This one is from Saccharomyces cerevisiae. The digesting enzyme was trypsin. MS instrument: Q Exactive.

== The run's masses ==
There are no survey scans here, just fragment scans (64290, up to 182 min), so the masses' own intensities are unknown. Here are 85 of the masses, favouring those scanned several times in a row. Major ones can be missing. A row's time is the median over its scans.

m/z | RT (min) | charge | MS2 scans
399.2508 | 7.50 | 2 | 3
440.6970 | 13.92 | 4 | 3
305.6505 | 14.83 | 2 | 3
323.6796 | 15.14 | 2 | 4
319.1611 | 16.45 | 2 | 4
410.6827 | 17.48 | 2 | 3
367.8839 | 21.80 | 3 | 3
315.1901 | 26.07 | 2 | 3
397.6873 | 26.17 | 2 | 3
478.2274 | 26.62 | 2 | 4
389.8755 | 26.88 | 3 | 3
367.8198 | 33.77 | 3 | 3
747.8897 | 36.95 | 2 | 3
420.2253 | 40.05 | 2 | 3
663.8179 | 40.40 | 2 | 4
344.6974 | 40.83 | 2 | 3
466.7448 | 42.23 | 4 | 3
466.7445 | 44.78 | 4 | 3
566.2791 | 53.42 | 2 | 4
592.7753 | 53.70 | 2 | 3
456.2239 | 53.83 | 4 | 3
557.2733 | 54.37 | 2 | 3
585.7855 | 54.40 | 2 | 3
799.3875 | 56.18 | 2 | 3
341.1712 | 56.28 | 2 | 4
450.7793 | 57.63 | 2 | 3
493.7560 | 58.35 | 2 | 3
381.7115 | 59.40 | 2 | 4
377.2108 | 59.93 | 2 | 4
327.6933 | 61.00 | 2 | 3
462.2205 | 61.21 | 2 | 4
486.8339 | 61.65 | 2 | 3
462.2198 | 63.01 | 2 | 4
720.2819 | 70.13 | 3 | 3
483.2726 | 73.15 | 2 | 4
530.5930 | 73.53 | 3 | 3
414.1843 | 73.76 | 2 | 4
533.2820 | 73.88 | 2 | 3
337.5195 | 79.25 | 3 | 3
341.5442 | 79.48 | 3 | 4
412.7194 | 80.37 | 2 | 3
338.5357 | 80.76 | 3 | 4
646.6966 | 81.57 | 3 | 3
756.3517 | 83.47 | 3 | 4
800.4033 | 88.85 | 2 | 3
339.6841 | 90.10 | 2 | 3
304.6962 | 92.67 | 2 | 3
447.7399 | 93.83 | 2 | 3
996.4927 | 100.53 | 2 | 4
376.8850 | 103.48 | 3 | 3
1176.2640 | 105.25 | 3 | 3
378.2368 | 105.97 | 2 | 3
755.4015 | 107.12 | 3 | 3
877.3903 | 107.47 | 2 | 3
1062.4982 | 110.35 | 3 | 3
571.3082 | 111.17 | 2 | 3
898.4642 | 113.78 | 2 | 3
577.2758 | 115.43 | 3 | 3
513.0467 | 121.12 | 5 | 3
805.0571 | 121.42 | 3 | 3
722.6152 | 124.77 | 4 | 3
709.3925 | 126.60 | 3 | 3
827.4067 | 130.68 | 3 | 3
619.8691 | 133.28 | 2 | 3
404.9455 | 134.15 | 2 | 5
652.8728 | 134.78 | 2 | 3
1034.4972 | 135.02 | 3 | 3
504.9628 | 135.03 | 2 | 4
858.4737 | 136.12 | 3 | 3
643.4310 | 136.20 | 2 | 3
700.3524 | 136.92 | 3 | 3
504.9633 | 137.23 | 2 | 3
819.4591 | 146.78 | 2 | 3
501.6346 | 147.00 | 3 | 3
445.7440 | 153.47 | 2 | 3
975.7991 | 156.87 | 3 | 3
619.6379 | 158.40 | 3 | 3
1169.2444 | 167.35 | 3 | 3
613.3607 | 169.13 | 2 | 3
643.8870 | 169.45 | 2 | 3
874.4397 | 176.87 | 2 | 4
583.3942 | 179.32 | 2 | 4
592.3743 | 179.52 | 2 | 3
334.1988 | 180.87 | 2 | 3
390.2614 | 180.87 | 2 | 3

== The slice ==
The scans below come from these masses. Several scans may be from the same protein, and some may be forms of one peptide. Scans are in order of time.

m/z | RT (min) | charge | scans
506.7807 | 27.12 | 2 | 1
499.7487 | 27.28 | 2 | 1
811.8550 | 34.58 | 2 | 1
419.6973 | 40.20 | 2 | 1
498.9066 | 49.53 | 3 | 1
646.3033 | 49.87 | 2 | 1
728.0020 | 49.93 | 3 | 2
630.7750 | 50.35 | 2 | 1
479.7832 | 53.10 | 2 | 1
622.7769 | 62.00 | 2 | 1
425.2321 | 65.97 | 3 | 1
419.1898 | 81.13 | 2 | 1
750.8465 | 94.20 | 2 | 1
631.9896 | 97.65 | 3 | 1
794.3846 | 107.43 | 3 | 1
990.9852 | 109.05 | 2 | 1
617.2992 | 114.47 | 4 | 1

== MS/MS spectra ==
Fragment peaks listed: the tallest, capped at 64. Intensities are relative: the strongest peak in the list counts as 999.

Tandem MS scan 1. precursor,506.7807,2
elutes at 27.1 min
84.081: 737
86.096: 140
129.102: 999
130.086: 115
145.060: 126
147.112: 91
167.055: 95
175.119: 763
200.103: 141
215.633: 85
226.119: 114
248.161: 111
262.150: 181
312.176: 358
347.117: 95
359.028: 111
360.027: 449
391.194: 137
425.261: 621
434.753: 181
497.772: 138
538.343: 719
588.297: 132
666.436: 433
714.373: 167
Ranking:
1. SGSDKLIHR | high, 99%
Fragment matches: [(84.08, "imm K-NH3"), (86.10, "imm L/I"), (145.06, "b2"), (175.12, "y1"), (312.18, "y2"), (347.12, "b4"), (425.26, "y3"), (434.75, "y7 2+"), (497.77, "p-H2O 2+"), (538.34, "y4"), (588.30, "b6"), (666.44, "y5")]

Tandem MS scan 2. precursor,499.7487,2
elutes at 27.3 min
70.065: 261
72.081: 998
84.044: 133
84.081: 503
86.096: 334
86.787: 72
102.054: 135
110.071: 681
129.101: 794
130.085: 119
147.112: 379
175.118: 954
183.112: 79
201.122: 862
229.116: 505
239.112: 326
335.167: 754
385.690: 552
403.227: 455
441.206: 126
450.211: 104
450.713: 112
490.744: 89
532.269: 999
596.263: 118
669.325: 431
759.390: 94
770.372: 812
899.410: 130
Ranking:
1. VETHEIDR | high, 99%
Fragment matches: [(72.08, "imm V"), (84.04, "imm E-H2O"), (86.10, "imm L/I"), (102.05, "imm E"), (110.07, "imm H"), (175.12, "y1"), (201.12, "a2"), (229.12, "b2"), (239.11, "TH internal"), (335.17, "y5 2+"), (385.69, "y6 2+"), (403.23, "y3"), (441.21, "y7-H2O 2+"), (450.21, "y7 2+"), (450.71, "y7 2+ isotope"), (490.74, "p-H2O 2+"), (532.27, "y4"), (596.26, "b5"), (669.33, "y5"), (770.37, "y6"), (899.41, "y7")]

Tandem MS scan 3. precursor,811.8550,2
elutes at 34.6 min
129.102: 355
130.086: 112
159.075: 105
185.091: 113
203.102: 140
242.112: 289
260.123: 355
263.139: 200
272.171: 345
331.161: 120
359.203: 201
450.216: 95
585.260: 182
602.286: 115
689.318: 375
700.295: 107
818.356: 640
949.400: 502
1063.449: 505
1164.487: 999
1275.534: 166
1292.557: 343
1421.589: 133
Ranking:
1. TTGAQTNMESNESPR | high, 99%
Fragment matches: [(159.08, "TG internal"), (185.09, "b2-H2O"), (203.10, "b2"), (242.11, "b3-H2O"), (260.12, "b3"), (272.17, "y2"), (331.16, "b4"), (359.20, "y3"), (585.26, "y5-NH3"), (602.29, "y5"), (689.32, "y6"), (818.36, "y7"), (949.40, "y8"), (1063.45, "y9"), (1164.49, "y10"), (1275.53, "y11-NH3"), (1292.56, "y11")]

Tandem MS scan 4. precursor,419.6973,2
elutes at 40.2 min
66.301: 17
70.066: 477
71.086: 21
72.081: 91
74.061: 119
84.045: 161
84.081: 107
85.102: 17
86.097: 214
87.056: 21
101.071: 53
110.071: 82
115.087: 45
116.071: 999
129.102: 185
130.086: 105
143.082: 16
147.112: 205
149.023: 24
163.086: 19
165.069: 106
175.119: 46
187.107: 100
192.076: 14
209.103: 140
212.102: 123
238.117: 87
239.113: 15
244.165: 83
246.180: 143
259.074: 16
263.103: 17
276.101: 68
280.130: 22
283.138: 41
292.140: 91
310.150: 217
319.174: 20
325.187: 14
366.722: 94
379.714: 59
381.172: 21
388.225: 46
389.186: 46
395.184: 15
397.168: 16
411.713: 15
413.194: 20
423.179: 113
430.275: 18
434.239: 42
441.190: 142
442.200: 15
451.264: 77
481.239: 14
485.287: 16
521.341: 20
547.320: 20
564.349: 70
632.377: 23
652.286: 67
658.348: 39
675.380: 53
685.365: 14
Ranking:
1. AHTMPNAP | high, 98%
Fragment matches: [(70.07, "imm P"), (74.06, "imm T"), (87.06, "imm N"), (110.07, "imm H"), (116.07, "y1"), (187.11, "y2"), (209.10, "b2"), (212.10, "PN internal"), (239.11, "HT internal"), (283.14, "y3-H2O"), (292.14, "b3-H2O"), (310.15, "b3"), (381.17, "y4-NH3"), (413.19, "a4"), (423.18, "b4-H2O"), (441.19, "b4"), (652.29, "b6")]

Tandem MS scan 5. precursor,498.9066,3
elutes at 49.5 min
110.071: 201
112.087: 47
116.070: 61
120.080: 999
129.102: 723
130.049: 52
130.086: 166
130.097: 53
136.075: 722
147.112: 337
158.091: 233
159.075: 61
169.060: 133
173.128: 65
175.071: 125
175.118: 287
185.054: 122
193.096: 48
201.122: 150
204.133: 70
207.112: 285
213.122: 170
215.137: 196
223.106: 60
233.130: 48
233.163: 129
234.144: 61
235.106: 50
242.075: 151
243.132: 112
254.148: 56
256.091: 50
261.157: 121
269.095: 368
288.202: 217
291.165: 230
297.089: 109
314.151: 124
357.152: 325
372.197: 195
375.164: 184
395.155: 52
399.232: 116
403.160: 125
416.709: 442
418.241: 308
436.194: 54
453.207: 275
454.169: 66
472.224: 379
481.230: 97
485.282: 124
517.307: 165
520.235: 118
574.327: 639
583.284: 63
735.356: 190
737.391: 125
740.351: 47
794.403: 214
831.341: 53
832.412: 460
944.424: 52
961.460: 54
Ranking:
1. EGSFLEPSKNDSGK | high, 99%
Fragment matches: [(120.08, "imm F"), (129.10, "y1-H2O"), (130.09, "y1-NH3"), (147.11, "y1"), (159.08, "a2"), (169.06, "b2-H2O"), (204.13, "y2"), (256.09, "b3-H2O"), (291.17, "y3"), (403.16, "b4-H2O"), (416.71, "y8 2+"), (472.22, "y9-H2O 2+"), (481.23, "y9 2+"), (520.24, "y5"), (735.36, "y7"), (832.41, "y8"), (944.42, "y9-NH3"), (961.46, "y9")]

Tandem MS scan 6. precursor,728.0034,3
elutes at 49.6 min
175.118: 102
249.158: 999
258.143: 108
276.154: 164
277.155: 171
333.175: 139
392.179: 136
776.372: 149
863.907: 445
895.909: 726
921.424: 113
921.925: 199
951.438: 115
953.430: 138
Ranking:
1. IYDPELM[+15.9949]RQEDEENKEK | fairly high, 90%
Fragment matches: [(249.16, "a2"), (258.14, "y2-H2O"), (276.15, "y2"), (277.16, "b2"), (392.18, "b3"), (776.37, "y6"), (863.91, "y14-CH4SO 2+"), (895.91, "y14 2+"), (921.42, "y15-CH4SO 2+"), (921.93, "y15-CH4SO 2+ isotope"), (953.43, "y15 2+")]

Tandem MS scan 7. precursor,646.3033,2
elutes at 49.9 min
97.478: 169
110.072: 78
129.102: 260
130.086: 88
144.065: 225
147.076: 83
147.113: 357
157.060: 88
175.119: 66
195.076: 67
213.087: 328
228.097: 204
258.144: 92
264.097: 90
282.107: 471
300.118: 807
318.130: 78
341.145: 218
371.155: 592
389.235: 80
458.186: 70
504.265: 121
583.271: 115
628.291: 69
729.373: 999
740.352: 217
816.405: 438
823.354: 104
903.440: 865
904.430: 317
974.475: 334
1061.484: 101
Ranking:
1. [+42.0106]-TSSASSPQDLEK | high, 99%
Fragment matches: [(129.10, "y1-H2O"), (130.09, "y1-NH3"), (144.07, "b1"), (147.11, "y1"), (213.09, "b2-H2O"), (258.14, "y2-H2O"), (300.12, "b3-H2O"), (318.13, "b3"), (341.15, "PQD internal"), (371.16, "b4-H2O"), (389.24, "y3"), (458.19, "b5-H2O"), (504.27, "y4"), (583.27, "PQDLE internal"), (729.37, "y6"), (816.41, "y7"), (903.44, "y8"), (974.48, "y9")]

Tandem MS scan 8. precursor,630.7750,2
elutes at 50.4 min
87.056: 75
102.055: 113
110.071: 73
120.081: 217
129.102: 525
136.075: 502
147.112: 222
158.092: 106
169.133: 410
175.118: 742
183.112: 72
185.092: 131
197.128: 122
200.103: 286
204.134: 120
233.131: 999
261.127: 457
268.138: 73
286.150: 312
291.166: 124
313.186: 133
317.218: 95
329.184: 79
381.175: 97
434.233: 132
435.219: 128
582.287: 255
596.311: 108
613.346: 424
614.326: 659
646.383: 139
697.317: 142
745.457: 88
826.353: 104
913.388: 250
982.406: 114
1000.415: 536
Ranking:
1. M[+15.9949]LSSEDFGSSGK | high, 99%
Fragment matches: [(102.06, "imm E"), (120.08, "imm F"), (129.10, "y1-H2O"), (147.11, "y1"), (197.13, "b2-CH4SO"), (204.13, "y2"), (233.13, "a2"), (261.13, "b2"), (291.17, "y3"), (435.22, "y5"), (582.29, "y6"), (697.32, "y7"), (826.35, "y8"), (913.39, "y9"), (982.41, "y10-H2O"), (1000.42, "y10")]

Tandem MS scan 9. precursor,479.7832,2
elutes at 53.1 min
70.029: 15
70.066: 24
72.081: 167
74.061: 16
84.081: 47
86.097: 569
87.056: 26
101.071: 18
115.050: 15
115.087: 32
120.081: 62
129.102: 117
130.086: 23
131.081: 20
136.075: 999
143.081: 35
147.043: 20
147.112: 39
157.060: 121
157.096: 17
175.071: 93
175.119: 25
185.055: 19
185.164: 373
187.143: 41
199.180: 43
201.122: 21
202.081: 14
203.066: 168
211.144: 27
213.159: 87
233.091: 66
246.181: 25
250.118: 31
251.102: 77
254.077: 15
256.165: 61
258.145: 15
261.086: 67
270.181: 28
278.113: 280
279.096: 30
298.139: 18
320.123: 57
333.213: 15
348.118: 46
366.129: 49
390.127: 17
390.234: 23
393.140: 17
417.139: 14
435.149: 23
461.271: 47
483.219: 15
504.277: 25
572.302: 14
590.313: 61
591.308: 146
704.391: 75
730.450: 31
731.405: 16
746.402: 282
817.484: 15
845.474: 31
Ranking:
1. LVGVEAGSVK | high, 99%
Fragment matches: [(72.08, "imm V"), (84.08, "imm K-NH3"), (86.10, "imm L/I"), (129.10, "y1-H2O"), (130.09, "y1-NH3"), (147.11, "y1"), (185.16, "a2"), (213.16, "b2"), (246.18, "y2"), (270.18, "b3"), (333.21, "y3"), (390.23, "y4"), (461.27, "y5"), (572.30, "y6-H2O"), (590.31, "y6"), (746.40, "y8"), (845.47, "y9")]
Probably mixed in: AALLSSGNVK (2+), giving b2 143.08, b3 256.17, y5 504.28, y6 591.31, y7 704.39

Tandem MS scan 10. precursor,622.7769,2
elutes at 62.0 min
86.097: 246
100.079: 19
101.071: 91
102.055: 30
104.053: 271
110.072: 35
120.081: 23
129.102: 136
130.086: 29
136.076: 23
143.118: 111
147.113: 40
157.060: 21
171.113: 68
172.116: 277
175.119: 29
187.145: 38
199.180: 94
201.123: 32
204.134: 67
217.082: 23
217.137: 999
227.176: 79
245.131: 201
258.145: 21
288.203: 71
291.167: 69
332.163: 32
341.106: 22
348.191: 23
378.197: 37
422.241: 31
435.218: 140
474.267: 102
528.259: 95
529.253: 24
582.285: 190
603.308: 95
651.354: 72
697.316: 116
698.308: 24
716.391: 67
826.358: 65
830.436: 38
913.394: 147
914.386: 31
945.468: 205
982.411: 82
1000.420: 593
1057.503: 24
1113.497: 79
Relative to scan 8, this peptide measures about 16.00 Da lighter. The peaks in common include that scan's y2, y3, y5, y6, y7, y8, y9 and y10. Shifted by that mass: that scan's b2 to 245.13.
Ranking:
1. MLSSEDFGSSGK | high, 99%
Fragment matches: [(86.10, "imm L/I"), (102.06, "imm E"), (104.05, "imm M"), (120.08, "imm F"), (129.10, "y1-H2O"), (130.09, "y1-NH3"), (147.11, "y1"), (201.12, "LS internal"), (204.13, "y2"), (217.08, "SE internal"), (217.14, "a2"), (245.13, "b2"), (291.17, "y3"), (332.16, "b3"), (378.20, "y4"), (435.22, "y5"), (582.29, "y6"), (697.32, "y7"), (826.36, "y8"), (913.39, "y9"), (982.41, "y10-H2O"), (1000.42, "y10"), (1113.50, "y11")]

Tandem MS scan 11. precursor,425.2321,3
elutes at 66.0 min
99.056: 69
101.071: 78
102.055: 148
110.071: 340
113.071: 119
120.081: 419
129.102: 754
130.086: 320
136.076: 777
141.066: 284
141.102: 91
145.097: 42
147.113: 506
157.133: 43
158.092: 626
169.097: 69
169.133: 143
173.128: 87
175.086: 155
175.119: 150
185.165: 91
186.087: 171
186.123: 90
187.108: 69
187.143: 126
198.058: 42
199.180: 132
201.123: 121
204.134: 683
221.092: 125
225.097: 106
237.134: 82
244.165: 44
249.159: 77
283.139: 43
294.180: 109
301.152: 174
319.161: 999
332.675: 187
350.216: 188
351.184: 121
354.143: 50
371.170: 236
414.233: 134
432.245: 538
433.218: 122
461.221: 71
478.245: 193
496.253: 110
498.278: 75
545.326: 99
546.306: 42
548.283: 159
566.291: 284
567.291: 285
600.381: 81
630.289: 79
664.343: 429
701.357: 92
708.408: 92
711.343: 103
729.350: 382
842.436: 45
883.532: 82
Ranking:
1. LVHSEYLIN[+0.9840]GK | high, 99%
Fragment matches: [(102.06, "imm E"), (110.07, "imm H"), (129.10, "y1-H2O"), (130.09, "y1-NH3"), (136.08, "imm Y"), (147.11, "y1"), (185.17, "a2"), (186.12, "y2-H2O"), (187.11, "y2-NH3"), (204.13, "y2"), (225.10, "HS internal"), (237.13, "VH internal"), (301.15, "y3-H2O"), (319.16, "y3"), (350.22, "b3"), (414.23, "y4-H2O"), (432.25, "y4"), (545.33, "y5"), (548.28, "b5-H2O"), (566.29, "b5"), (701.36, "a6"), (711.34, "b6-H2O"), (729.35, "b6"), (842.44, "b7")]

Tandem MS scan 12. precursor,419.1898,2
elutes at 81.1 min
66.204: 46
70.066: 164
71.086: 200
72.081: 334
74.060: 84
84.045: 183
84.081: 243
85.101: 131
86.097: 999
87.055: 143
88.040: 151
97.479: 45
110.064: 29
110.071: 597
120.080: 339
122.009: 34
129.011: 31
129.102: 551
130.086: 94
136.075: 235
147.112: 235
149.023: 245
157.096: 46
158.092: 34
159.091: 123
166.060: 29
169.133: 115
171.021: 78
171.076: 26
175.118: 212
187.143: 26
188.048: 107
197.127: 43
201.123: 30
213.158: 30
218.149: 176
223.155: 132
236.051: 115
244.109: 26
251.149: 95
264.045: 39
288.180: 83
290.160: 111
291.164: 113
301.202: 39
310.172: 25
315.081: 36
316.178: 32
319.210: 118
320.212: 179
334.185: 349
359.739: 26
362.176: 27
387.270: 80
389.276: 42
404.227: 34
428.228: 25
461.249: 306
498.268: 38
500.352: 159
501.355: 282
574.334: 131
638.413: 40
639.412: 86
Ranking:
1. NC[+45.9877]IGWAK | high, 99%
Fragment matches: [(84.08, "imm K-NH3"), (86.10, "imm L/I"), (87.06, "a1"), (129.10, "y1-H2O"), (130.09, "y1-NH3"), (147.11, "y1"), (159.09, "imm W"), (201.12, "y2-NH3"), (218.15, "y2"), (236.05, "a2"), (264.05, "b2"), (404.23, "y3"), (428.23, "IGWA internal"), (461.25, "y4"), (574.33, "y5")]

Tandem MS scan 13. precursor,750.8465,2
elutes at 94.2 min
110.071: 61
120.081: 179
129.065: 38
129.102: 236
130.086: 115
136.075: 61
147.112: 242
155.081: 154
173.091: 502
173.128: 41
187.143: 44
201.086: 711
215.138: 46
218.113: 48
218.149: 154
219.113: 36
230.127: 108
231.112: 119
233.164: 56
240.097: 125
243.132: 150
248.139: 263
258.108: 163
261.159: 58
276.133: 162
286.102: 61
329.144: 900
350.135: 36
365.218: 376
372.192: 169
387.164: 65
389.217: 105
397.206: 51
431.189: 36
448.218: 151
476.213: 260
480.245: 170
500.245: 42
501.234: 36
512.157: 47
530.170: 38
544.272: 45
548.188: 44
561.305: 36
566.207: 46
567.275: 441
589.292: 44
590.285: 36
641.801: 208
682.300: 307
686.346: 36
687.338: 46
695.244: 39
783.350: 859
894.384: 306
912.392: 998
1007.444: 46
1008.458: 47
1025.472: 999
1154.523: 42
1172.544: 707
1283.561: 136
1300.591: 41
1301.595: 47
Ranking:
1. AEQFLETDSDFAK | high, 99%
Fragment matches: [(120.08, "imm F"), (129.10, "y1-H2O"), (130.09, "y1-NH3"), (147.11, "y1"), (173.09, "a2"), (201.09, "b2"), (215.14, "LE-CO internal"), (218.15, "y2"), (219.11, "FA internal"), (233.16, "FL-CO internal"), (240.10, "EQ-H2O internal"), (243.13, "LE internal"), (248.14, "QF-CO internal"), (258.11, "EQ internal"), (261.16, "FL internal"), (276.13, "QF internal"), (329.14, "b3"), (350.14, "SDF internal"), (365.22, "y3"), (389.22, "QFL internal"), (448.22, "a4"), (476.21, "b4"), (480.25, "y4"), (561.31, "a5"), (567.28, "y5"), (589.29, "b5"), (641.80, "y11-H2O 2+"), (682.30, "y6"), (783.35, "y7"), (894.38, "y8-H2O"), (912.39, "y8"), (1008.46, "y9-NH3"), (1025.47, "y9"), (1154.52, "y10-H2O"), (1172.54, "y10"), (1300.59, "y11"), (1301.60, "y11 isotope")]

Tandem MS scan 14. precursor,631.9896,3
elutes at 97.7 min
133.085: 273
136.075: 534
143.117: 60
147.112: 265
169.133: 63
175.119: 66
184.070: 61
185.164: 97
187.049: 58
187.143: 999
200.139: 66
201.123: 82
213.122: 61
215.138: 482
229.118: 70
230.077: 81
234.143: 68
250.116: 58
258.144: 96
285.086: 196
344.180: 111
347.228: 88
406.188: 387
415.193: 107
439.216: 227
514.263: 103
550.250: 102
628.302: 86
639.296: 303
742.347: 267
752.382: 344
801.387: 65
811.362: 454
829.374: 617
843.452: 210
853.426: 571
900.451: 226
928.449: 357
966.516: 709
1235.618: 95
Ranking:
1. RIEN[+0.9840]GGNSVITLAEYEK | fairly high, 95%
Fragment matches: [(136.08, "imm Y"), (147.11, "y1"), (187.14, "IT-CO internal"), (215.14, "IT internal"), (230.08, "N[+0.9840]GG internal"), (258.14, "y2-H2O"), (406.19, "b8-H2O 2+"), (415.19, "b8 2+"), (439.22, "y3"), (514.26, "b4"), (550.25, "y4-H2O"), (628.30, "b6"), (639.30, "y5"), (742.35, "b7"), (752.38, "y6"), (801.39, "b15-NH3 2+"), (811.36, "b8-H2O"), (829.37, "b8"), (853.43, "y7"), (900.45, "a9"), (928.45, "b9"), (966.52, "y8")]

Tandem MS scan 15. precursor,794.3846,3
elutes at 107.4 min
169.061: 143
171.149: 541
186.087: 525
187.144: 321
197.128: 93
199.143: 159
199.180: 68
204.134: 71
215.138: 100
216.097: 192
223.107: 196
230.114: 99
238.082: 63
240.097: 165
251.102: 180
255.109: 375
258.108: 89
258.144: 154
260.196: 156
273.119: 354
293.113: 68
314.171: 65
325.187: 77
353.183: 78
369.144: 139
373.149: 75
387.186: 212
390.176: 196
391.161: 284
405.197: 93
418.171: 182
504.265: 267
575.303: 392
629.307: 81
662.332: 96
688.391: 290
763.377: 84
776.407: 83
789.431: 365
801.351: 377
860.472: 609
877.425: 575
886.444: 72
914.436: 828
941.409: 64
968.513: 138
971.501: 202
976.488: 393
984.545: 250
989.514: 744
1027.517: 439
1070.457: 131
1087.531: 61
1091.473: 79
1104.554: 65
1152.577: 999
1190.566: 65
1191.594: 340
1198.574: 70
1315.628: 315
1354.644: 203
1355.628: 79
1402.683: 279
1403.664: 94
Ranking:
1. GDLHYTNIIYSQVNTSAVEEK | fairly high, 90%
Fragment matches: [(258.14, "a3"), (387.19, "y3-H2O"), (405.20, "y3"), (504.27, "y4"), (575.30, "y5"), (662.33, "y6"), (763.38, "y7"), (801.35, "b7"), (877.43, "y8"), (886.44, "a8"), (914.44, "b8"), (976.49, "y9"), (1027.52, "b9"), (1087.53, "y10-NH3"), (1104.55, "y10"), (1354.64, "y12")]

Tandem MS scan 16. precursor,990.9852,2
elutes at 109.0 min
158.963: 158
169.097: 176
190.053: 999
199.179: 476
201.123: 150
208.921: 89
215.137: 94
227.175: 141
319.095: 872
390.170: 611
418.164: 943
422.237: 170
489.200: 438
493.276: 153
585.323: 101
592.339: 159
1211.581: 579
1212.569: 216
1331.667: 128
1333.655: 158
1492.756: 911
Ranking:
1. [+42.0106]-M[+15.9949]EVAPALSTTQSDVAFQK | fairly high, 90%
Fragment matches: [(169.10, "AP internal"), (190.05, "b1"), (201.12, "LS internal"), (319.10, "b2"), (390.17, "a3"), (418.16, "b3"), (422.24, "y3"), (489.20, "b4"), (493.28, "y4"), (592.34, "y5"), (1211.58, "y11"), (1492.76, "y14")]

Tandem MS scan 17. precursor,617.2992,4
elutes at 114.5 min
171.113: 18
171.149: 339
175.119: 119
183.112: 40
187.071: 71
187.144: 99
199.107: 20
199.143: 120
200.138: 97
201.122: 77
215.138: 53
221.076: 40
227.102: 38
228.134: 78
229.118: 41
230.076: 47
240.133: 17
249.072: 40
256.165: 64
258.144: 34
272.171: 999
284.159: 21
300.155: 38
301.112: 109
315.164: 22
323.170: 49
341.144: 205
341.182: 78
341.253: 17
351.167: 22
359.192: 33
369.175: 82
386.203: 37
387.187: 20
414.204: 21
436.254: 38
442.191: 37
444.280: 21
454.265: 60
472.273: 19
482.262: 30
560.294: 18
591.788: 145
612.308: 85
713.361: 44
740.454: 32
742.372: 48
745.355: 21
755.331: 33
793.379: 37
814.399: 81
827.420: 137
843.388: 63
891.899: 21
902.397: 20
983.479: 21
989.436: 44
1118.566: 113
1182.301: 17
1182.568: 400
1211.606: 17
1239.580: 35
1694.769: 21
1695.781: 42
Ranking:
1. ADNISPEDYHLFHLTTPQDPR | high, 99%
Fragment matches: [(175.12, "y1"), (187.07, "b2"), (272.17, "y2"), (300.16, "TTP internal"), (301.11, "b3"), (315.16, "NIS internal"), (341.14, "PQD internal"), (386.20, "a4"), (414.20, "b4"), (442.19, "TPQD internal"), (612.31, "y5"), (713.36, "y6"), (755.33, "PEDYHL internal"), (814.40, "y7"), (983.48, "y16 2+"), (1211.61, "y10")]

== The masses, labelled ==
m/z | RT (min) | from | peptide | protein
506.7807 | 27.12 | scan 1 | SGSDKLIHR | BAP2
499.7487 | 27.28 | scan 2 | VETHEIDR | DPH2
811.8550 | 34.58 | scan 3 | TTGAQTNMESNESPR | FPS1
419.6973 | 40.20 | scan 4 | AHTMPNAP | ATO3
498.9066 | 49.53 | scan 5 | EGSFLEPSKNDSGK | BNA6
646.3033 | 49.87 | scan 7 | [+42.0106]-TSSASSPQDLEK | ATO3
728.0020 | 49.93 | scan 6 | IYDPELM[+15.9949]RQEDEENKEK | BAP2
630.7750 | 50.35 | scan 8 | M[+15.9949]LSSEDFGSSGK | BAP2
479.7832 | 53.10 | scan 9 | LVGVEAGSVK | AHA1
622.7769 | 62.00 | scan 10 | MLSSEDFGSSGK | BAP2
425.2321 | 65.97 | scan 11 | LVHSEYLIN[+0.9840]GK | SRP68
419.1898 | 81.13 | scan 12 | NC[+45.9877]IGWAK | AHA1
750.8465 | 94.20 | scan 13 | AEQFLETDSDFAK | SRP68
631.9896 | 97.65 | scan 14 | RIEN[+0.9840]GGNSVITLAEYEK | SRP68
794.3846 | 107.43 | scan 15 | GDLHYTNIIYSQVNTSAVEEK | DPH2
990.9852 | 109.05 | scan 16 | [+42.0106]-M[+15.9949]EVAPALSTTQSDVAFQK | DPH2
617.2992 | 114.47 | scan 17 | ADNISPEDYHLFHLTTPQDPR | DPH2

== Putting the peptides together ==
- Scans 1, 6, 8 and 10: 3 peptides of Leu/Val/Ile amino-acid permease (BAP2, P38084). These scans cover residues 1-12, 45-53 and 578-594 of its 609 residues.
- Scans 2, 15, 16 and 17: 4 peptides of 2-(3-amino-3-carboxypropyl)histidine synthase subunit 2 (DPH2, P32461). These scans cover residues 1-26, 187-207 and 240-260 of its 534 residues.
- Scans 4 and 7: 2 peptides of Ammonia transport outward protein 3 (ATO3, Q12359). These scans cover residues 2-13 and 268-275 of its 275 residues.
- Scans 9 and 12: 2 peptides of Hsp90 co-chaperone AHA1 (AHA1, Q12449). These scans cover residues 15-21 and 28-37 of its 350 residues.
- Scans 11, 13 and 14: 3 peptides of Signal recognition particle subunit SRP68 (SRP68, P38687). These scans cover residues 15-27, 146-156 and 478-494 of its 599 residues.